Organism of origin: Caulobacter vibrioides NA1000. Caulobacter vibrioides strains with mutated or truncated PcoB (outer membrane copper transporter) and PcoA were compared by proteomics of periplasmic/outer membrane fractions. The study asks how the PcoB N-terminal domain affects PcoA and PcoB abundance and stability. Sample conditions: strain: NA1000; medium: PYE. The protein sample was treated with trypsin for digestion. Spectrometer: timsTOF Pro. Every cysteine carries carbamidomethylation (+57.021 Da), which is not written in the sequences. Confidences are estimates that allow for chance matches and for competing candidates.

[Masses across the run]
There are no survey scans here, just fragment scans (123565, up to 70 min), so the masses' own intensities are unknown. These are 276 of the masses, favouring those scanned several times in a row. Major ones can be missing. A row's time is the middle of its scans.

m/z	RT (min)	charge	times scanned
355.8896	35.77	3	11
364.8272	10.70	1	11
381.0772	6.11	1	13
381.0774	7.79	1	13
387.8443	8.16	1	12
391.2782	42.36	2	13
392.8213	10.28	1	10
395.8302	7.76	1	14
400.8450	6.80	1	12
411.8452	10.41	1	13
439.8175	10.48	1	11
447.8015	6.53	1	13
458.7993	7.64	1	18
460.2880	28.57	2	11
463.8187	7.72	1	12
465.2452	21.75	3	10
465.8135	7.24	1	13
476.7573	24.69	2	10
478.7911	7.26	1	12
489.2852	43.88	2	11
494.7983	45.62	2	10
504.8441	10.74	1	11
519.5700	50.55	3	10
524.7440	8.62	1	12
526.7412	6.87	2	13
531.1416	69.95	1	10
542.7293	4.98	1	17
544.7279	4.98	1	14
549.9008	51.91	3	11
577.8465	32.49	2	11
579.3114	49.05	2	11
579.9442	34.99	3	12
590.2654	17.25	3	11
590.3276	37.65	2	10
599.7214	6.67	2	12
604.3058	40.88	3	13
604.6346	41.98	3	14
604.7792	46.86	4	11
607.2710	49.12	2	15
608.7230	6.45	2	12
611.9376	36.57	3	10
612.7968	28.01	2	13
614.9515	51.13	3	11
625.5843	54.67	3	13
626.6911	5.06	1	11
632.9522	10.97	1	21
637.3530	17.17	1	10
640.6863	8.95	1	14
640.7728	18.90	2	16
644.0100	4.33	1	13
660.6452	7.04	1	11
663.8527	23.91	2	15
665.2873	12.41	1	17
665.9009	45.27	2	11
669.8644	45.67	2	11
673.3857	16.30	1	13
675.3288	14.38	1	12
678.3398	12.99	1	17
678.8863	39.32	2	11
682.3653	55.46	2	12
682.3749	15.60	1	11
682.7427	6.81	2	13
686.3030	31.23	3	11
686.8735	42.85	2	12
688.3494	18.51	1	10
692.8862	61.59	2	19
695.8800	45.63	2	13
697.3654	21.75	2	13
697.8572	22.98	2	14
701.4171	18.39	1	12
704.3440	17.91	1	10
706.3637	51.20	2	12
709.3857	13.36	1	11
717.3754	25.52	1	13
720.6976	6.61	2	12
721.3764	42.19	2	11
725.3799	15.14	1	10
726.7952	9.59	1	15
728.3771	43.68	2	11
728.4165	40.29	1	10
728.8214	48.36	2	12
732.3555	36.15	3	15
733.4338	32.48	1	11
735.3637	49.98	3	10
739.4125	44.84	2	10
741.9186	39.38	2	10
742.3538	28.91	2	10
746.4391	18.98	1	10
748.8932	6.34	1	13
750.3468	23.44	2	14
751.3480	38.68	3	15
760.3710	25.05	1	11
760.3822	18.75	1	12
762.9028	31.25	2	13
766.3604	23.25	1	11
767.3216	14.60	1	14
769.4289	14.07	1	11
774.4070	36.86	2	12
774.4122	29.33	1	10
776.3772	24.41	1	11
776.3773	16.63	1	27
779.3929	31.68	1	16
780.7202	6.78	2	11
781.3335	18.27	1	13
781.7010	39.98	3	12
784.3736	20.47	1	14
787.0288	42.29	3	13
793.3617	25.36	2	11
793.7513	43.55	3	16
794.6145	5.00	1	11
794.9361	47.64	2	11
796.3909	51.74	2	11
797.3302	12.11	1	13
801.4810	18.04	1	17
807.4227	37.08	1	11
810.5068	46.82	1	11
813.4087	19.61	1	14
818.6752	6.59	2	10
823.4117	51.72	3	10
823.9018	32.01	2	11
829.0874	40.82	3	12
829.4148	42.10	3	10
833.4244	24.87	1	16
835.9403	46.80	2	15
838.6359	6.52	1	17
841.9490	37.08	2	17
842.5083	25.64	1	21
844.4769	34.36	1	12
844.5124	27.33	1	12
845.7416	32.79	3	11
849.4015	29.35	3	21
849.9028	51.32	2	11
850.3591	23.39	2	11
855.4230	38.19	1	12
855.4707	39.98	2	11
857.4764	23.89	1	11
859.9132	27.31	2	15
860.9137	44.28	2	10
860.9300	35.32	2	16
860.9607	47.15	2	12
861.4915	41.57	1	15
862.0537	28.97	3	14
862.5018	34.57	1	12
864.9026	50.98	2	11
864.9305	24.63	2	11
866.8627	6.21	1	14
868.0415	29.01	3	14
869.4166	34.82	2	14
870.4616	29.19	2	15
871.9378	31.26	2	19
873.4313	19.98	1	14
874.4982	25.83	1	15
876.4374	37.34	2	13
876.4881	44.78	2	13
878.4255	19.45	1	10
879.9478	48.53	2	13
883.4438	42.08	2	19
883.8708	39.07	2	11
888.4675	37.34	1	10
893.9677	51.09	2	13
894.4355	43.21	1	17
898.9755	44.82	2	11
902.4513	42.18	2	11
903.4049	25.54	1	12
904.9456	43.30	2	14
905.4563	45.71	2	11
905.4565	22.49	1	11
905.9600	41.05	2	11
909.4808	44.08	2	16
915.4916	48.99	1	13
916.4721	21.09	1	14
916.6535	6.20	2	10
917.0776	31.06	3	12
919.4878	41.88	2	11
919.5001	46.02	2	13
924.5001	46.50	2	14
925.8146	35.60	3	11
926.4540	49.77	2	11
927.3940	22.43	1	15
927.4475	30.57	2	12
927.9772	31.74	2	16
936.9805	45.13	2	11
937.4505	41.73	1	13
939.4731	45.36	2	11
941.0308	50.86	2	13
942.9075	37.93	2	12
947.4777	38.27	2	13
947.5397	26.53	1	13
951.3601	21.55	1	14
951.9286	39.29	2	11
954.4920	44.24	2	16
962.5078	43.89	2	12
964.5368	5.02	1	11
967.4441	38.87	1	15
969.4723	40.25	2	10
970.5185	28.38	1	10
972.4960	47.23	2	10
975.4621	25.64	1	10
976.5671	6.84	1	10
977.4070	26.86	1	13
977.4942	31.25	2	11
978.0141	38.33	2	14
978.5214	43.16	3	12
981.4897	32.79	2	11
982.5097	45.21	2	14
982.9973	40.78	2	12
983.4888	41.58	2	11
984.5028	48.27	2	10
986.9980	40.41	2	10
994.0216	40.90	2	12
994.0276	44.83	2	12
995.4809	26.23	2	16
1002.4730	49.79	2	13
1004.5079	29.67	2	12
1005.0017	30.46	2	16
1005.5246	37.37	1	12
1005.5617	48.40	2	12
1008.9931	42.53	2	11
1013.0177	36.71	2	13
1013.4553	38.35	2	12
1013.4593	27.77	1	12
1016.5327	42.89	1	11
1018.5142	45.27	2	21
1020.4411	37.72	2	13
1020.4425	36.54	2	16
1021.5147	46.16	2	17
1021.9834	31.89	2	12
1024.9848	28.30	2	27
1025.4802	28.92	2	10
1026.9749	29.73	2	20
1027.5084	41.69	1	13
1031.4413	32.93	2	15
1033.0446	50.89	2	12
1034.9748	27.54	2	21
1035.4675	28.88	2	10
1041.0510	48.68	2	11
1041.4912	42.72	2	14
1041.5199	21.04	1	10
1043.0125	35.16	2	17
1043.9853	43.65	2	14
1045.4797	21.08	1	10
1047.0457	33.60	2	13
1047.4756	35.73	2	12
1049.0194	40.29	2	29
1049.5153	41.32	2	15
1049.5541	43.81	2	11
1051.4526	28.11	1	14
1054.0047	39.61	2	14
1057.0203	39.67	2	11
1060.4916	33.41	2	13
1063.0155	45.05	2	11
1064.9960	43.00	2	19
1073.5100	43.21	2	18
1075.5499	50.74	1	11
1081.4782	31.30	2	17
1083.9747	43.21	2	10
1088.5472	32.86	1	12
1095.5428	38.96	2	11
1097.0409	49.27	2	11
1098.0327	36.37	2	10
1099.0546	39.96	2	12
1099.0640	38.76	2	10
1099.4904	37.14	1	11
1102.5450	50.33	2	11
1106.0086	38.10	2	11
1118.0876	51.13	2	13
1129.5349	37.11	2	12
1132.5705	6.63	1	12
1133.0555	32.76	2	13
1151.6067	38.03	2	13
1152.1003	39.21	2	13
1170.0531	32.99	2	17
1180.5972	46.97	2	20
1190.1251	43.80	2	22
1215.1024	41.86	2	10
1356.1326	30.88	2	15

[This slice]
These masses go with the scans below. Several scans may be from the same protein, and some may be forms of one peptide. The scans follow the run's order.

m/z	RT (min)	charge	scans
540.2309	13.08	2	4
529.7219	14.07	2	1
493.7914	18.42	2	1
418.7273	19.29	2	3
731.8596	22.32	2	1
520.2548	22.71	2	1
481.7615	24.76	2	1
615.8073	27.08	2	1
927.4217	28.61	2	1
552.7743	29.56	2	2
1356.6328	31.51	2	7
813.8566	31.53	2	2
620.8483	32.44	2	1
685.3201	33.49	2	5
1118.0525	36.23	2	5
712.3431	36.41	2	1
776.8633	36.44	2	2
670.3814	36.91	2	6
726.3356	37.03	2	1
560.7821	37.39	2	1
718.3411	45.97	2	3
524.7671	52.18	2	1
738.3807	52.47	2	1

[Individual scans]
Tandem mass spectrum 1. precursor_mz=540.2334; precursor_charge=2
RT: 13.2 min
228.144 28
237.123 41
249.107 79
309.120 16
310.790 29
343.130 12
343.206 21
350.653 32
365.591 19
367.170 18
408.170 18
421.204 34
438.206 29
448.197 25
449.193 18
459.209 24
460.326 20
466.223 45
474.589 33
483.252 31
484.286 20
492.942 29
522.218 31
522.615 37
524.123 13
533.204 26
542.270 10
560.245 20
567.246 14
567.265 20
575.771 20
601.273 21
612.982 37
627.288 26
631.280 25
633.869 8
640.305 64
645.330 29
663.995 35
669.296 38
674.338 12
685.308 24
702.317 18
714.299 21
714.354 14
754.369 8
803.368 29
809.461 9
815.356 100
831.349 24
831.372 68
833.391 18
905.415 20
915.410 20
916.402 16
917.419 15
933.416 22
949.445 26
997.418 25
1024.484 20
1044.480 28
Peptide: YTTGHAAETE
Conf.: almost certain
What each peak is:
* 237.12 = a2
* 249.11 = y2
* 367.17 = int TGHA
* 449.19 = y4
* 560.25 = b5
* 631.28 = b6
* 702.32 = b7
* 714.30 = y7
* 803.37 = a8
* 815.36 = y8
* 831.37 = b8
* 916.40 = y9

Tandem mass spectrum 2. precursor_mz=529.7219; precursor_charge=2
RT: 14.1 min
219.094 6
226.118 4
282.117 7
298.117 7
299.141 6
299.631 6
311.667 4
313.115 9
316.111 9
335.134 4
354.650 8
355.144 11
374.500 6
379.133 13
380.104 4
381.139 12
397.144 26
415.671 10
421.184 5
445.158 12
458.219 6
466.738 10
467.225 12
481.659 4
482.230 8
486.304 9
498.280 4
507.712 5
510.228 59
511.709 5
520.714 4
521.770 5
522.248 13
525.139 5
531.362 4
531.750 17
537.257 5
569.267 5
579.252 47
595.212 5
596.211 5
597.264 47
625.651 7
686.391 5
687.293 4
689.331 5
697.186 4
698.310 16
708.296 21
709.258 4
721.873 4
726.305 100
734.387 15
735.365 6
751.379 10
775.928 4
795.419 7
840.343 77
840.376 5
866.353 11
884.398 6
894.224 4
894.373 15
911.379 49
Peptide: SHGDLSENAE
Conf.: almost certain
What each peak is:
* 219.09 = y2
* 282.12 = b3
* 299.14 = b6^2
* 316.11 = y3-NH3
* 354.65 = b7-H2O^2
* 379.13 = b4-H2O
* 397.14 = b4
* 445.16 = y4-NH3
* 482.23 = a5
* 510.23 = b5
* 520.71 = precursor-H2O^2
* 569.27 = a6
* 579.25 = b6-H2O
* 597.26 = b6
* 698.31 = a7
* 708.30 = b7-H2O
* 726.31 = b7
* 840.34 = b8
* 894.37 = b9-NH3
* 911.38 = b9

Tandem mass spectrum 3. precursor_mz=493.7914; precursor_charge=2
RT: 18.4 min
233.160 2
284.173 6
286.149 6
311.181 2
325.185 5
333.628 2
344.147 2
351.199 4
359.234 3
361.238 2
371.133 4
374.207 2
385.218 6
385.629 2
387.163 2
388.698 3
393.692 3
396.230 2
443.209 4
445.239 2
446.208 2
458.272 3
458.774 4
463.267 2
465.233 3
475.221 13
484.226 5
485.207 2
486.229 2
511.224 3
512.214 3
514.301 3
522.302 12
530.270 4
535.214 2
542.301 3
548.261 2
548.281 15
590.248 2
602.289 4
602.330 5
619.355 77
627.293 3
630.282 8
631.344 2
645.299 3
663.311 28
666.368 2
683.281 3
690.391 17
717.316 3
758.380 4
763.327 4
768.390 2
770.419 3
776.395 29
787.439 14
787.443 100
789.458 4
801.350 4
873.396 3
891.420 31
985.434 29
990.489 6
Peptide: AKPAPYLAR
Conf.: almost certain
What each peak is:
* 351.20 = b4-NH3
* 374.21 = int PYL
* 445.24 = int APYL
* 458.27 = y8^2
* 522.30 = y4
* 602.33 = y5-NH3
* 619.36 = y5
* 690.39 = y6
* 770.42 = y7-NH3
* 787.44 = y7

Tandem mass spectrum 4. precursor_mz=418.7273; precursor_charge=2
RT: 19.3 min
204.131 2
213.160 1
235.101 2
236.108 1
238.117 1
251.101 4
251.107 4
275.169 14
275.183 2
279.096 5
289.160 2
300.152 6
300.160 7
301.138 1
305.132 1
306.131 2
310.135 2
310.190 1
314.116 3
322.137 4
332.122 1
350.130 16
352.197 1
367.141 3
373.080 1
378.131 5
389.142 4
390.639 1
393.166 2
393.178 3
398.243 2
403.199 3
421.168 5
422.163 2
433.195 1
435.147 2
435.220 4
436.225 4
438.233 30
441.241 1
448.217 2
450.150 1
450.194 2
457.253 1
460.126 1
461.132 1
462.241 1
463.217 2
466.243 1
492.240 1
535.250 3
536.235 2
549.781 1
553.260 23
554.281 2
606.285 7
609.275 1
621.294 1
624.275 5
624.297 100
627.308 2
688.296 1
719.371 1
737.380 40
Peptide: VLADYAGK
Conf.: almost certain
What each peak is:
* 204.13 = y2
* 213.16 = b2
* 251.10 = int DY-CO
* 275.17 = y3
* 279.10 = int DY
* 300.15 = int LAD
* 421.17 = int ADYA
* 438.23 = y4
* 463.22 = int LADY
* 535.25 = y5-H2O
* 536.24 = y5-NH3
* 553.26 = y5
* 606.29 = y6-H2O
* 624.30 = y6
* 719.37 = y7-H2O
* 737.38 = y7

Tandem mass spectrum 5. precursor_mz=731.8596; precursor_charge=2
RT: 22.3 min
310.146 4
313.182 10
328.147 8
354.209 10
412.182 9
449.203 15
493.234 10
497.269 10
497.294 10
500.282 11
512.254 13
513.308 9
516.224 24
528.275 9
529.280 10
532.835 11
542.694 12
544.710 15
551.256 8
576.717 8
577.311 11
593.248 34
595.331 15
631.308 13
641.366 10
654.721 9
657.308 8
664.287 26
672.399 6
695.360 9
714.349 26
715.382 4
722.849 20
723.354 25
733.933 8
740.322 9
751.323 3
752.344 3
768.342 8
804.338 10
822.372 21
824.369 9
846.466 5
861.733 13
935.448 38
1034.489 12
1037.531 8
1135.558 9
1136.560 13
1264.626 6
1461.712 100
Peptide: QAGATVLASASSDER
Conf.: highly likely
What each peak is:
* 310.15 = b4-H2O
* 412.18 = b5-NH3
* 500.28 = a6
* 528.28 = b6
* 593.25 = y5
* 641.37 = b7
* 664.29 = y6
* 695.36 = b8-NH3
* 722.85 = precursor-H2O^2
* 723.35 = precursor-NH3^2
* 751.32 = y7
* 804.34 = y8-H2O
* 822.37 = y8
* 935.45 = y9
* 1135.56 = y11

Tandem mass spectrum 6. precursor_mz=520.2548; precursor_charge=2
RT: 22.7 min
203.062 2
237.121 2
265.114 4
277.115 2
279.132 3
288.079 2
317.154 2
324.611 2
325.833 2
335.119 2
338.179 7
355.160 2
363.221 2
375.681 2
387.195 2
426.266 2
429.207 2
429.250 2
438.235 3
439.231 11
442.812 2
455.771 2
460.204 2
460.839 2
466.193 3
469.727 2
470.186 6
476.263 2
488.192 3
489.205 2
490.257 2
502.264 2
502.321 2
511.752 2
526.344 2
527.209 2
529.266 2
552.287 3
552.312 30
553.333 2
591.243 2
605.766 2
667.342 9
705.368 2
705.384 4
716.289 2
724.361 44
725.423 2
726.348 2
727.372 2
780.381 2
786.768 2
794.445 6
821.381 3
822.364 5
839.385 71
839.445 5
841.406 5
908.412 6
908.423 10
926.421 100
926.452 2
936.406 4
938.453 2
Peptide: LSDGDLTYR
Conf.: almost certain
What each peak is:
* 338.18 = y2
* 355.16 = b4-H2O
* 439.23 = y3
* 460.20 = a5
* 470.19 = b5-H2O
* 488.19 = b5
* 511.75 = precursor-NH3^2
* 552.31 = y4
* 667.34 = y5
* 724.36 = y6
* 821.38 = y7-H2O
* 822.36 = y7-NH3
* 839.39 = y7
* 908.41 = y8-H2O
* 926.42 = y8

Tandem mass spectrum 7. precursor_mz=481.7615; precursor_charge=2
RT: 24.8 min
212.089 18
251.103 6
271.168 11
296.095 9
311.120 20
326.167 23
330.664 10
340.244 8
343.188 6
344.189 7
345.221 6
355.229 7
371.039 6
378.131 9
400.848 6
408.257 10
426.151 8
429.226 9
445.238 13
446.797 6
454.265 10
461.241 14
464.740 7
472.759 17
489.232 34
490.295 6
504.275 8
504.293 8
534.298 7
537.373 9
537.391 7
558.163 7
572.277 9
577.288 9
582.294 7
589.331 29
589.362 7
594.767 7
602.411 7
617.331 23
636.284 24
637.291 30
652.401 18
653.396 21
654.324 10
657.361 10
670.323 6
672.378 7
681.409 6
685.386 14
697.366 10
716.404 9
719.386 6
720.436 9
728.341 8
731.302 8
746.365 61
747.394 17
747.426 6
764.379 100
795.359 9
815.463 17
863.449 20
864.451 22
Peptide: VVKPLDYE
Conf.: almost certain
What each peak is:
* 311.12 = y2
* 326.17 = int PLD
* 426.15 = y3
* 454.27 = int KPLD
* 472.76 = precursor-H2O^2
* 489.23 = int PLDY
* 537.37 = b5
* 636.28 = y5
* 652.40 = b6
* 746.37 = y6-H2O
* 764.38 = y6
* 815.46 = b7
* 863.45 = y7
* 864.45 = y7+i

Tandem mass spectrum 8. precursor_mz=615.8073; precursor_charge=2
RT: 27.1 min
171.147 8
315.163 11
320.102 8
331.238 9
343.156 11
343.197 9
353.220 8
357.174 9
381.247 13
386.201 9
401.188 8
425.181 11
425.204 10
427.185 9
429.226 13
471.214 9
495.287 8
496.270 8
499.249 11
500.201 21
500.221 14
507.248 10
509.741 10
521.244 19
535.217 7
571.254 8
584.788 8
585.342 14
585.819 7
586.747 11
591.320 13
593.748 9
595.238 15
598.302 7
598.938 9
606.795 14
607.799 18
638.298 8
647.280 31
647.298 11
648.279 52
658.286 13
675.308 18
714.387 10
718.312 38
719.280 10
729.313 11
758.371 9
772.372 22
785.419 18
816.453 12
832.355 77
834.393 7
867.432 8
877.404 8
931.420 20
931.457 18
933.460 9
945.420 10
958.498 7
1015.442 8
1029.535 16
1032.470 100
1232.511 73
Peptide: VVTVNAFGSHAE
Conf.: almost certain
What each peak is:
* 171.15 = a2
* 315.16 = int TVN
* 381.25 = b4-H2O
* 386.20 = int TVNA
* 425.18 = y4-H2O
* 495.29 = b5-H2O
* 496.27 = b5-NH3
* 606.80 = precursor-H2O^2
* 647.28 = y6
* 718.31 = y7
* 832.36 = y8
* 931.42 = y9
* 1015.44 = y10-NH3
* 1032.47 = y10

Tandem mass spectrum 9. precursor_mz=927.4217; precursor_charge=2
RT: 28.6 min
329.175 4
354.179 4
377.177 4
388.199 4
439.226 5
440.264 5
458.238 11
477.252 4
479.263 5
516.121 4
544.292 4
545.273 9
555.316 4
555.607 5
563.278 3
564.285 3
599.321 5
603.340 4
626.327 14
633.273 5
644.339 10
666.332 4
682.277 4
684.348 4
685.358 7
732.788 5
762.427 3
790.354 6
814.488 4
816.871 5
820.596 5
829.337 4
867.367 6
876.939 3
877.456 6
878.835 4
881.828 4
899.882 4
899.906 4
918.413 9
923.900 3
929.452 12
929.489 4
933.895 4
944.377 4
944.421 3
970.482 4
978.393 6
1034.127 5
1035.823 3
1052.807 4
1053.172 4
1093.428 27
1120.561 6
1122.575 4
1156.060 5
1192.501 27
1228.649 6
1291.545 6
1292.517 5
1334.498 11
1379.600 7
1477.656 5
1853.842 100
Peptide: FGATVSVVDEDTEEEAR
Conf.: highly likely
What each peak is:
* 377.18 = b4
* 458.24 = b5-H2O
* 545.27 = b6-H2O
* 563.28 = b6
* 633.27 = y5
* 644.34 = b7-H2O
* 816.87 = y15-NH3^2
* 918.41 = precursor-H2O^2
* 978.39 = y8
* 1093.43 = y9
* 1192.50 = y10
* 1291.55 = y11
* 1477.66 = y13

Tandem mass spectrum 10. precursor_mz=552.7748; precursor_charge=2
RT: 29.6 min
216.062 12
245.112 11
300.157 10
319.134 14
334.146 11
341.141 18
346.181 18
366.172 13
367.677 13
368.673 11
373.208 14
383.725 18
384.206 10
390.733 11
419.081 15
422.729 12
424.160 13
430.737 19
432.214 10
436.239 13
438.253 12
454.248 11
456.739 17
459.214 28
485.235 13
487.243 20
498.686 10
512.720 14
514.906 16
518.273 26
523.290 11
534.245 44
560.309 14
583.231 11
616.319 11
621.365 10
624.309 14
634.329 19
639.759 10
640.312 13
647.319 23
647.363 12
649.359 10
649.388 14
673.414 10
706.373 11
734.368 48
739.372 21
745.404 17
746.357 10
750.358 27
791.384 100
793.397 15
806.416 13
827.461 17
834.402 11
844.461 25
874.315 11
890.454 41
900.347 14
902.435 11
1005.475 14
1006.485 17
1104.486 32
Peptide: VDVGSLMGGNR
Conf.: almost certain
What each peak is:
* 346.18 = y3
* 534.25 = y5
* 647.32 = y6
* 734.37 = y7
* 791.38 = y8
* 890.45 = y9
* 1005.48 = y10
* 1006.49 = y10+i

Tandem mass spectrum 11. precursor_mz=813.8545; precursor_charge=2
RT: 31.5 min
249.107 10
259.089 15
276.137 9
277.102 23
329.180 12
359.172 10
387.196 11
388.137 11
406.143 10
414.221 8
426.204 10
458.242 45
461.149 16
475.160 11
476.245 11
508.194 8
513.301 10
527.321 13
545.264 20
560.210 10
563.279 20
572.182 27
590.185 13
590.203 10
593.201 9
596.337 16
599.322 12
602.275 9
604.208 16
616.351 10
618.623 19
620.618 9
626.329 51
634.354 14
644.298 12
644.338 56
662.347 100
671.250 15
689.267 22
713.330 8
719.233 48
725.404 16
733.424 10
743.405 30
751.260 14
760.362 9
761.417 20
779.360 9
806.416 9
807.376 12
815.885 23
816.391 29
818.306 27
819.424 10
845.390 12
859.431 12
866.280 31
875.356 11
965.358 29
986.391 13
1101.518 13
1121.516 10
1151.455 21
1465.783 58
Relative to scan 9, the neutral mass is about 227.13 Da lighter. Shared peaks include that scan's b6. Moved by the same mass: scan 9's y5 to 406.14 (y3 here), y8 to 751.26 (y6 here), y9 to 866.28 (y7 here), y10 to 965.36 (y8 here).
Peptide: FGATVSVVDEDTEEE
Conf.: almost certain
What each peak is:
* 259.09 = y2-H2O
* 276.14 = b3
* 277.10 = y2
* 329.18 = int GATV
* 359.17 = b4-H2O
* 388.14 = y3-H2O
* 406.14 = y3
* 458.24 = b5-H2O
* 461.15 = int DEDT
* 476.25 = b5
* 545.26 = b6-H2O
* 563.28 = b6
* 604.21 = y5-H2O
* 634.35 = a7
* 644.34 = b7-H2O
* 662.35 = b7
* 733.42 = a8
* 743.41 = b8-H2O
* 751.26 = y6
* 761.42 = b8
* 866.28 = y7
* 965.36 = y8
* 1151.46 = y10

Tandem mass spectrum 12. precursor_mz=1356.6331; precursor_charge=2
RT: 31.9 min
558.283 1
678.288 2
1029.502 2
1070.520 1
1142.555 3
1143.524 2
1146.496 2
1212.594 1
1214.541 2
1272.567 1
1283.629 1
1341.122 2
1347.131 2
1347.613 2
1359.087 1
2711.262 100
Peptide: no confident match

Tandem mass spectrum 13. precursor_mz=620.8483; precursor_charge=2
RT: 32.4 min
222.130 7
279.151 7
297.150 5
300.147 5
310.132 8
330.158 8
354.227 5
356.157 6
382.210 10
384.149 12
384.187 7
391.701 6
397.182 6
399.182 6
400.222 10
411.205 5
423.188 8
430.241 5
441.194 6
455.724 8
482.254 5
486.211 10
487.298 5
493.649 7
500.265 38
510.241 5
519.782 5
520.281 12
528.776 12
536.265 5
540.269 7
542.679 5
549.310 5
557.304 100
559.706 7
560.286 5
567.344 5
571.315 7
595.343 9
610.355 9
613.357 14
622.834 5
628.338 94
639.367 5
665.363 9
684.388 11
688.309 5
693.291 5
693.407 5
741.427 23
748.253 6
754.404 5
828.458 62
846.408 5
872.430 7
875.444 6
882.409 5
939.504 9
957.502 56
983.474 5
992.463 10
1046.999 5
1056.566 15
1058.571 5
Peptide: LAVESLAPVGER
Conf.: almost certain
What each peak is:
* 482.25 = b5-H2O
* 500.27 = b5
* 519.78 = y10-H2O^2
* 520.28 = y10-NH3^2
* 540.27 = y5-NH3
* 557.30 = y5
* 595.34 = b6-H2O
* 613.36 = b6
* 628.34 = y6
* 684.39 = b7
* 741.43 = y7
* 828.46 = y8
* 957.50 = y9
* 1056.57 = y10

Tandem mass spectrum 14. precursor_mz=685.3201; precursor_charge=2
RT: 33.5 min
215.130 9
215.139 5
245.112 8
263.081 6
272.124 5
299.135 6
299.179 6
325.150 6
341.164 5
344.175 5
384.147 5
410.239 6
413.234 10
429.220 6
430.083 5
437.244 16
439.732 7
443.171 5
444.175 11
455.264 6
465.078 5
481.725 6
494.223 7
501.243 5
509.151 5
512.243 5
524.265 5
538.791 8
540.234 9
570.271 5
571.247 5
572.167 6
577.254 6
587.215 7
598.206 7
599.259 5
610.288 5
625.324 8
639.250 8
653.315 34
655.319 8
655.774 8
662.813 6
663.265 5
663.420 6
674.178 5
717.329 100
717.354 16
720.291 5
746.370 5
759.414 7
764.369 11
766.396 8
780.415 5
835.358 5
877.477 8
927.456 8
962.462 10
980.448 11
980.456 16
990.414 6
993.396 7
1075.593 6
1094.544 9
Peptide: TDPEPLPETIEE
Conf.: about even
What each peak is:
* 443.17 = b4
* 540.23 = b5
* 653.32 = b6
* 717.33 = y6
* 927.46 = y8
* 962.46 = b9-H2O
* 980.46 = b9

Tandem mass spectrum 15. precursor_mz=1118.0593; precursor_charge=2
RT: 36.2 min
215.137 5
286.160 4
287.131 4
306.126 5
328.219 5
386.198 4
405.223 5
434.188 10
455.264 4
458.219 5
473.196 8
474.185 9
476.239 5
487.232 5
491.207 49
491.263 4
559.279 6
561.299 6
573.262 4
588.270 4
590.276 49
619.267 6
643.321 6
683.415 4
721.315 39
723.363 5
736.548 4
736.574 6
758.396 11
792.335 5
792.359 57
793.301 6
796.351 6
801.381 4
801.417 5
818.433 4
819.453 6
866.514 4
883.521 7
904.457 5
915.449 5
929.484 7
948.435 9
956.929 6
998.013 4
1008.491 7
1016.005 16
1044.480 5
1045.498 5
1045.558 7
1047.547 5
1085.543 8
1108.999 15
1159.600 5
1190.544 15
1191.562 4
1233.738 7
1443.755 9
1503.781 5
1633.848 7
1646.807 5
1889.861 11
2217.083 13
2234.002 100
Peptide: TLISTSSQQVNQGVAMVGQTGE
Conf.: highly likely
What each peak is:
* 215.14 = b2
* 306.13 = y3
* 328.22 = b3
* 434.19 = y4
* 473.20 = y5-H2O
* 474.19 = y5-NH3
* 491.21 = y5
* 573.26 = y6-NH3
* 590.28 = y6
* 721.32 = y7
* 792.36 = y8
* 818.43 = b8
* 948.44 = y10
* 1045.56 = b10
* 1159.60 = b11
* 1190.54 = y12
* 1443.76 = b14
* 1889.86 = y19-H2O

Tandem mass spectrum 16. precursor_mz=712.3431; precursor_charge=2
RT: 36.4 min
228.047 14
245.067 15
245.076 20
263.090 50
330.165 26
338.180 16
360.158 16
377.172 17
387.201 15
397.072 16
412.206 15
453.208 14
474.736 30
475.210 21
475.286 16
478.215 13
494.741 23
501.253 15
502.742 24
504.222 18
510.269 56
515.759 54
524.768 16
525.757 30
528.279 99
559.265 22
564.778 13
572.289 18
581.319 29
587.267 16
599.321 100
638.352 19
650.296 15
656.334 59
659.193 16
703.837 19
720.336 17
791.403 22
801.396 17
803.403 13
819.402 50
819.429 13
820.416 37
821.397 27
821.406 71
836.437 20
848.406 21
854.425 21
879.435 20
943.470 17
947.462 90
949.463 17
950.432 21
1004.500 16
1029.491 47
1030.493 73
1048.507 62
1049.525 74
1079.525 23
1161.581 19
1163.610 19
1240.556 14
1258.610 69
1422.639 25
Peptide: VPMTVAGYQTLDE
Conf.: almost certain
What each peak is:
* 245.08 = y2-H2O
* 263.09 = y2
* 330.17 = int TLD
* 510.27 = b5-H2O
* 528.28 = b5
* 581.32 = b6-H2O
* 587.27 = y5-H2O
* 599.32 = b6
* 656.33 = b7
* 703.84 = precursor-NH3^2
* 791.40 = a8
* 801.40 = b8-H2O
* 819.40 = b8
* 947.46 = b9
* 1030.49 = b10-H2O
* 1048.51 = b10
* 1161.58 = b11
* 1258.61 = b12-H2O

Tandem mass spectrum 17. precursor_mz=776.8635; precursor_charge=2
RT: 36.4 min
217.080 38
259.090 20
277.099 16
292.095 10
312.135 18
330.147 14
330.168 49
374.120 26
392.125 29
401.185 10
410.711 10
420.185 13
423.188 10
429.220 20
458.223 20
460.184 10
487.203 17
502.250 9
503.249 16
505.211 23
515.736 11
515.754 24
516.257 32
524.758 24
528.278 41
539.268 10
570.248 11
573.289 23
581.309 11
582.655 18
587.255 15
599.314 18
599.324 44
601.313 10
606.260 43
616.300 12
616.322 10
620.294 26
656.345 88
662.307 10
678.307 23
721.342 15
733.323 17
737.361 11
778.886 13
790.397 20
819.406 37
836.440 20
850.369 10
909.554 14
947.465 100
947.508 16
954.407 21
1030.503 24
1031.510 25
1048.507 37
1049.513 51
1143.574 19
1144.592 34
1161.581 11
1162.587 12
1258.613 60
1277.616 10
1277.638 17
Compared with scan 16, the neutral mass is about 129.04 Da heavier. Shared peaks include that scan's b5, b6, b7, b8, b9, b10 and b11. Shifted by that mass: that scan's y2 to 392.13 (y3 here).
Peptide: VPMTVAGYQTLDEE
Conf.: almost certain
What each peak is:
* 259.09 = y2-H2O
* 277.10 = y2
* 312.14 = int PMT-H2O
* 330.15 = int PMT
* 330.17 = int TLD
* 374.12 = y3-H2O
* 392.13 = y3
* 420.19 = int AGYQ
* 429.22 = b4
* 458.22 = int QTLD
* 487.20 = y4-H2O
* 505.21 = y4
* 528.28 = b5
* 581.31 = b6-H2O
* 599.32 = b6
* 606.26 = y5
* 656.35 = b7
* 819.41 = b8
* 947.47 = b9
* 954.41 = y8
* 1030.50 = b10-H2O
* 1031.51 = b10-H2O+i
* 1048.51 = b10
* 1143.57 = b11-H2O
* 1144.59 = b11-NH3
* 1161.58 = b11
* 1162.59 = b11+i
* 1258.61 = b12-H2O

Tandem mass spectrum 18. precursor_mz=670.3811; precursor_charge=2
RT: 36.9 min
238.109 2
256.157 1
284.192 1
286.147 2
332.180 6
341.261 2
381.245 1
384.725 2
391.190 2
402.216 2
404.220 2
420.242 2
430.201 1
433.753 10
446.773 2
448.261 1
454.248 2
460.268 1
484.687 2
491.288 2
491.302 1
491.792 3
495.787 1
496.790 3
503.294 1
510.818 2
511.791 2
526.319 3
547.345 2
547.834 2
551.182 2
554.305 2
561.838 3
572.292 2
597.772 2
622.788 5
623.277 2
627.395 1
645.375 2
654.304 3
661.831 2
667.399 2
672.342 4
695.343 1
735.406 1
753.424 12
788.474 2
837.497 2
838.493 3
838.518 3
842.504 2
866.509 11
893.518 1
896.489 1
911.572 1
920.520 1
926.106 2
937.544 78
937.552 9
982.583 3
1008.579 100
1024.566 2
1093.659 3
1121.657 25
Peptide: TVERPAVIAAIAE
Conf.: more likely than not
What each peak is:
* 332.18 = y3
* 433.75 = b8^2
* 460.27 = b9-H2O^2
* 495.79 = b10-H2O^2
* 496.79 = y10-H2O^2
* 735.41 = b7-H2O
* 753.42 = b7
* 866.51 = b8
* 920.52 = b9-NH3
* 937.54 = b9
* 1008.58 = b10
* 1121.66 = b11

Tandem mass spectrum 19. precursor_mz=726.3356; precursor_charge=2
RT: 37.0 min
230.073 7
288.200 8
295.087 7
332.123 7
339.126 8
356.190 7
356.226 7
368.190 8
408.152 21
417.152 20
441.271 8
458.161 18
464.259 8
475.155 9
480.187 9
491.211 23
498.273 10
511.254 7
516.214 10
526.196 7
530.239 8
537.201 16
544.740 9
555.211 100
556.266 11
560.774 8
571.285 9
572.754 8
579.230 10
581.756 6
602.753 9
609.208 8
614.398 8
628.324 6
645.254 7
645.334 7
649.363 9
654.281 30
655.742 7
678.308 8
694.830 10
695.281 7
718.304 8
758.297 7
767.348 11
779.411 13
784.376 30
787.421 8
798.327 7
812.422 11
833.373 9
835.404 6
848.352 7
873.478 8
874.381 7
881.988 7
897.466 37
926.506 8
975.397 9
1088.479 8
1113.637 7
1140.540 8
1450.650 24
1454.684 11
Peptide: ILDVNDNIPYM[Oxidation]E
Conf.: more likely than not
What each peak is:
* 441.27 = b4
* 458.16 = y3
* 491.21 = y4-CH4SO
* 537.20 = y4-H2O
* 555.21 = y4
* 767.35 = b7-NH3
* 784.38 = b7
* 897.47 = b8

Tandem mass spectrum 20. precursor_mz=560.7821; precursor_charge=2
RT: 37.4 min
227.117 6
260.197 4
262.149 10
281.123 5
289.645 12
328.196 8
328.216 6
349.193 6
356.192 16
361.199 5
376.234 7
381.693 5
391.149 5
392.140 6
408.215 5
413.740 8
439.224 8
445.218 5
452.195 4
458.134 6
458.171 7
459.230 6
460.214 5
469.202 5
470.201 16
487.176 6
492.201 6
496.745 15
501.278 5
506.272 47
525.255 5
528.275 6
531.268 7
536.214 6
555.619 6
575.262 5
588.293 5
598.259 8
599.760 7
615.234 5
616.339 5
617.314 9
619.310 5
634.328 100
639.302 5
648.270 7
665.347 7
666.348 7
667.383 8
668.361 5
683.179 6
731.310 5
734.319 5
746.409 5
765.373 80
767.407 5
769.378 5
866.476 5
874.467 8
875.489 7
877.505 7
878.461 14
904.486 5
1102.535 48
Peptide: AGNLMQMISR
Conf.: almost certain
What each peak is:
* 262.15 = y2
* 328.20 = a4
* 356.19 = b4
* 470.20 = b5-NH3
* 496.75 = y8^2
* 506.27 = y4
* 525.26 = y9^2
* 598.26 = b6-NH3
* 617.31 = y5-NH3
* 634.33 = y5
* 765.37 = y6
* 878.46 = y7

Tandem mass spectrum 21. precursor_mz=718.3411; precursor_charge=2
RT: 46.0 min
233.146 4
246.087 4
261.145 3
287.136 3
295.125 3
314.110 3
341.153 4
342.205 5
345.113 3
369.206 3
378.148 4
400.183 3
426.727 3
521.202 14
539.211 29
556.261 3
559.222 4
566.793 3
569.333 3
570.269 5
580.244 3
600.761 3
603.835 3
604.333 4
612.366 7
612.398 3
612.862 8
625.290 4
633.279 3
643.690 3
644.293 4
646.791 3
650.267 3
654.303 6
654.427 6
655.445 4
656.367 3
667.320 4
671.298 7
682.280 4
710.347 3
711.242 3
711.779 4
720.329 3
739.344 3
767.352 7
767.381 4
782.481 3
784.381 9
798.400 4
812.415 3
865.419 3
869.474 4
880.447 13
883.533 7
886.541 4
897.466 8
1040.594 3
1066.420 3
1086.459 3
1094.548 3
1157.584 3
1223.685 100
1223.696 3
Peptide: ILDVNDNIPYME
Conf.: more likely than not
What each peak is:
* 342.21 = b3
* 521.20 = y4-H2O
* 539.21 = y4
* 767.35 = b7-NH3
* 784.38 = b7
* 869.47 = a8
* 880.45 = b8-NH3
* 897.47 = b8
* 1157.58 = b10

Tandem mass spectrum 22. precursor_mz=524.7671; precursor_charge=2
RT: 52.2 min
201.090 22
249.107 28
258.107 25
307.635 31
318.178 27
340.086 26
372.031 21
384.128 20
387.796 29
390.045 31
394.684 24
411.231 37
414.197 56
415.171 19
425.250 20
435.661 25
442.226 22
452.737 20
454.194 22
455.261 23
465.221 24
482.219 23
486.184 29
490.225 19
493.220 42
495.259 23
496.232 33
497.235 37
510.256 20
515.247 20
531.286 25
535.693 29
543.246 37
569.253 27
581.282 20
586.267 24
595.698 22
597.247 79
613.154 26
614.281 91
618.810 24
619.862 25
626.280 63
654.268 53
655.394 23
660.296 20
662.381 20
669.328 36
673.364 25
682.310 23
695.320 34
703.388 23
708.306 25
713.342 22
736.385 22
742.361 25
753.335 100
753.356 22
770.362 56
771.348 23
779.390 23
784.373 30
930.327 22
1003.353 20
Peptide: AEADNLVGIF
Conf.: almost certain
What each peak is:
* 201.09 = b2
* 318.18 = y3-H2O
* 414.20 = int ADNL
* 442.23 = int DNLV
* 597.25 = b6-NH3
* 614.28 = b6
* 662.38 = y6
* 695.32 = b7-H2O
* 713.34 = b7
* 753.34 = b8-NH3
* 770.36 = b8

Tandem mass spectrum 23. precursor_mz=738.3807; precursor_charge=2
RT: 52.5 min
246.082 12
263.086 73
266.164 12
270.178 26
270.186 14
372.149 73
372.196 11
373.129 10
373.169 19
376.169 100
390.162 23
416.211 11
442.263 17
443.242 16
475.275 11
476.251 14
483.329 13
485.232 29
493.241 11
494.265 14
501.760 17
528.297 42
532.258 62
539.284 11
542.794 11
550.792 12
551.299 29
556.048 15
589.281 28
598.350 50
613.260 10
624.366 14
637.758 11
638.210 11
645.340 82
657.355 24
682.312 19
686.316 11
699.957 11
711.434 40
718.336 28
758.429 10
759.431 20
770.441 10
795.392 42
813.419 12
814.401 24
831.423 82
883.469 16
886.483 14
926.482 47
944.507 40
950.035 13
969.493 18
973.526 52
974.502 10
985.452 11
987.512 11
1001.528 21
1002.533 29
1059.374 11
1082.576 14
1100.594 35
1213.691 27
Peptide: SSQSISQIIGVIDE
Conf.: almost certain
What each peak is:
* 263.09 = y2
* 270.18 = int IGV
* 372.15 = b4-H2O
* 373.13 = b4-NH3
* 376.17 = y3
* 390.16 = b4
* 416.21 = int SQSI
* 442.26 = int ISQI
* 485.23 = b5-H2O
* 532.26 = y5
* 645.34 = y6
* 718.34 = b7
* 758.43 = y7
* 813.42 = b8-H2O
* 814.40 = b8-NH3
* 831.42 = b8
* 886.48 = y8
* 926.48 = b9-H2O
* 944.51 = b9
* 973.53 = y9
* 1001.53 = b10
* 1082.58 = b11-H2O
* 1100.59 = b11
* 1213.69 = b12

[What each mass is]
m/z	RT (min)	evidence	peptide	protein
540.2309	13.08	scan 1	YTTGHAAETE	Methyl-accepting chemotaxis protein (A0A0H3C535)
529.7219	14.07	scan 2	SHGDLSENAE	greA
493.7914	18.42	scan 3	AKPAPYLAR	Conserved hypothetical cytosolic protein (A0A0H3C5C5)
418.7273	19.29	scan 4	VLADYAGK	trpS
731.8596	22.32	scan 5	QAGATVLASASSDER	Quinone oxidoreductase (A0A0H3C737)
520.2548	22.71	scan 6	LSDGDLTYR	Methyl-accepting chemotaxis protein (A0A0H3C535)
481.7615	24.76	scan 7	VVKPLDYE	DSG1 of Homo sapiens, a contaminant
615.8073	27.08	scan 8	VVTVNAFGSHAE	Quinone oxidoreductase (A0A0H3C737)
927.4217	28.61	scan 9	FGATVSVVDEDTEEEAR	greA
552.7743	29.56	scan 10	VDVGSLMGGNR	Quinone oxidoreductase (A0A0H3C737)
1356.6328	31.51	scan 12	no label	-
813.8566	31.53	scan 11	FGATVSVVDEDTEEE	greA
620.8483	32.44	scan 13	LAVESLAPVGER	trpS
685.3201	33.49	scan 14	TDPEPLPETIEE (uncertain)	trpS, if the peptide is right
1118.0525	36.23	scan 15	TLISTSSQQVNQGVAMVGQTGE	Methyl-accepting chemotaxis protein (A0A0H3C535)
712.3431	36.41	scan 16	VPMTVAGYQTLDE	greA
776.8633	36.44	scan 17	VPMTVAGYQTLDEE	greA
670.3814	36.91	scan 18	TVERPAVIAAIAE (uncertain)	greA, if the peptide is right
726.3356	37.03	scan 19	ILDVNDNIPYM[Oxidation]E (uncertain)	DSG1 of Homo sapiens, a contaminant, if the peptide is right
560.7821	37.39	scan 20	AGNLMQMISR	Methyl-accepting chemotaxis protein (A0A0H3C535)
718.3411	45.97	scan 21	ILDVNDNIPYME (uncertain)	DSG1 of Homo sapiens, a contaminant, if the peptide is right
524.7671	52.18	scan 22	AEADNLVGIF	trpS
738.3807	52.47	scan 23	SSQSISQIIGVIDE	Methyl-accepting chemotaxis protein (A0A0H3C535)

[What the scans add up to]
- Scans 1, 6, 15, 20 and 23: 5 peptides of Methyl-accepting chemotaxis protein (CCNA_00348, A0A0H3C535). These scans cover residues 164-173, 308-316, 433-446, 495-516 and 581-590 of its 667 residues.
- Scans 2, 9, 11, 16 and 17: 5 peptides of Transcription elongation factor GreA (greA, B8H1V7). These scans cover residues 4-17, 38-47 and 87-103 of its 157 residues. Scan 18 may belong here too.
- Scans 4, 13 and 22: 3 peptides of Tryptophan--tRNA ligase (trpS, Q9AC05). These scans cover residues 252-261, 272-279 and 291-302 of its 344 residues. Scan 14 may belong here too.
- Scans 5, 8 and 10: 3 peptides of Quinone oxidoreductase (CCNA_01640, A0A0H3C737). These scans cover residues 83-94, 160-174 and 245-255 of its 320 residues.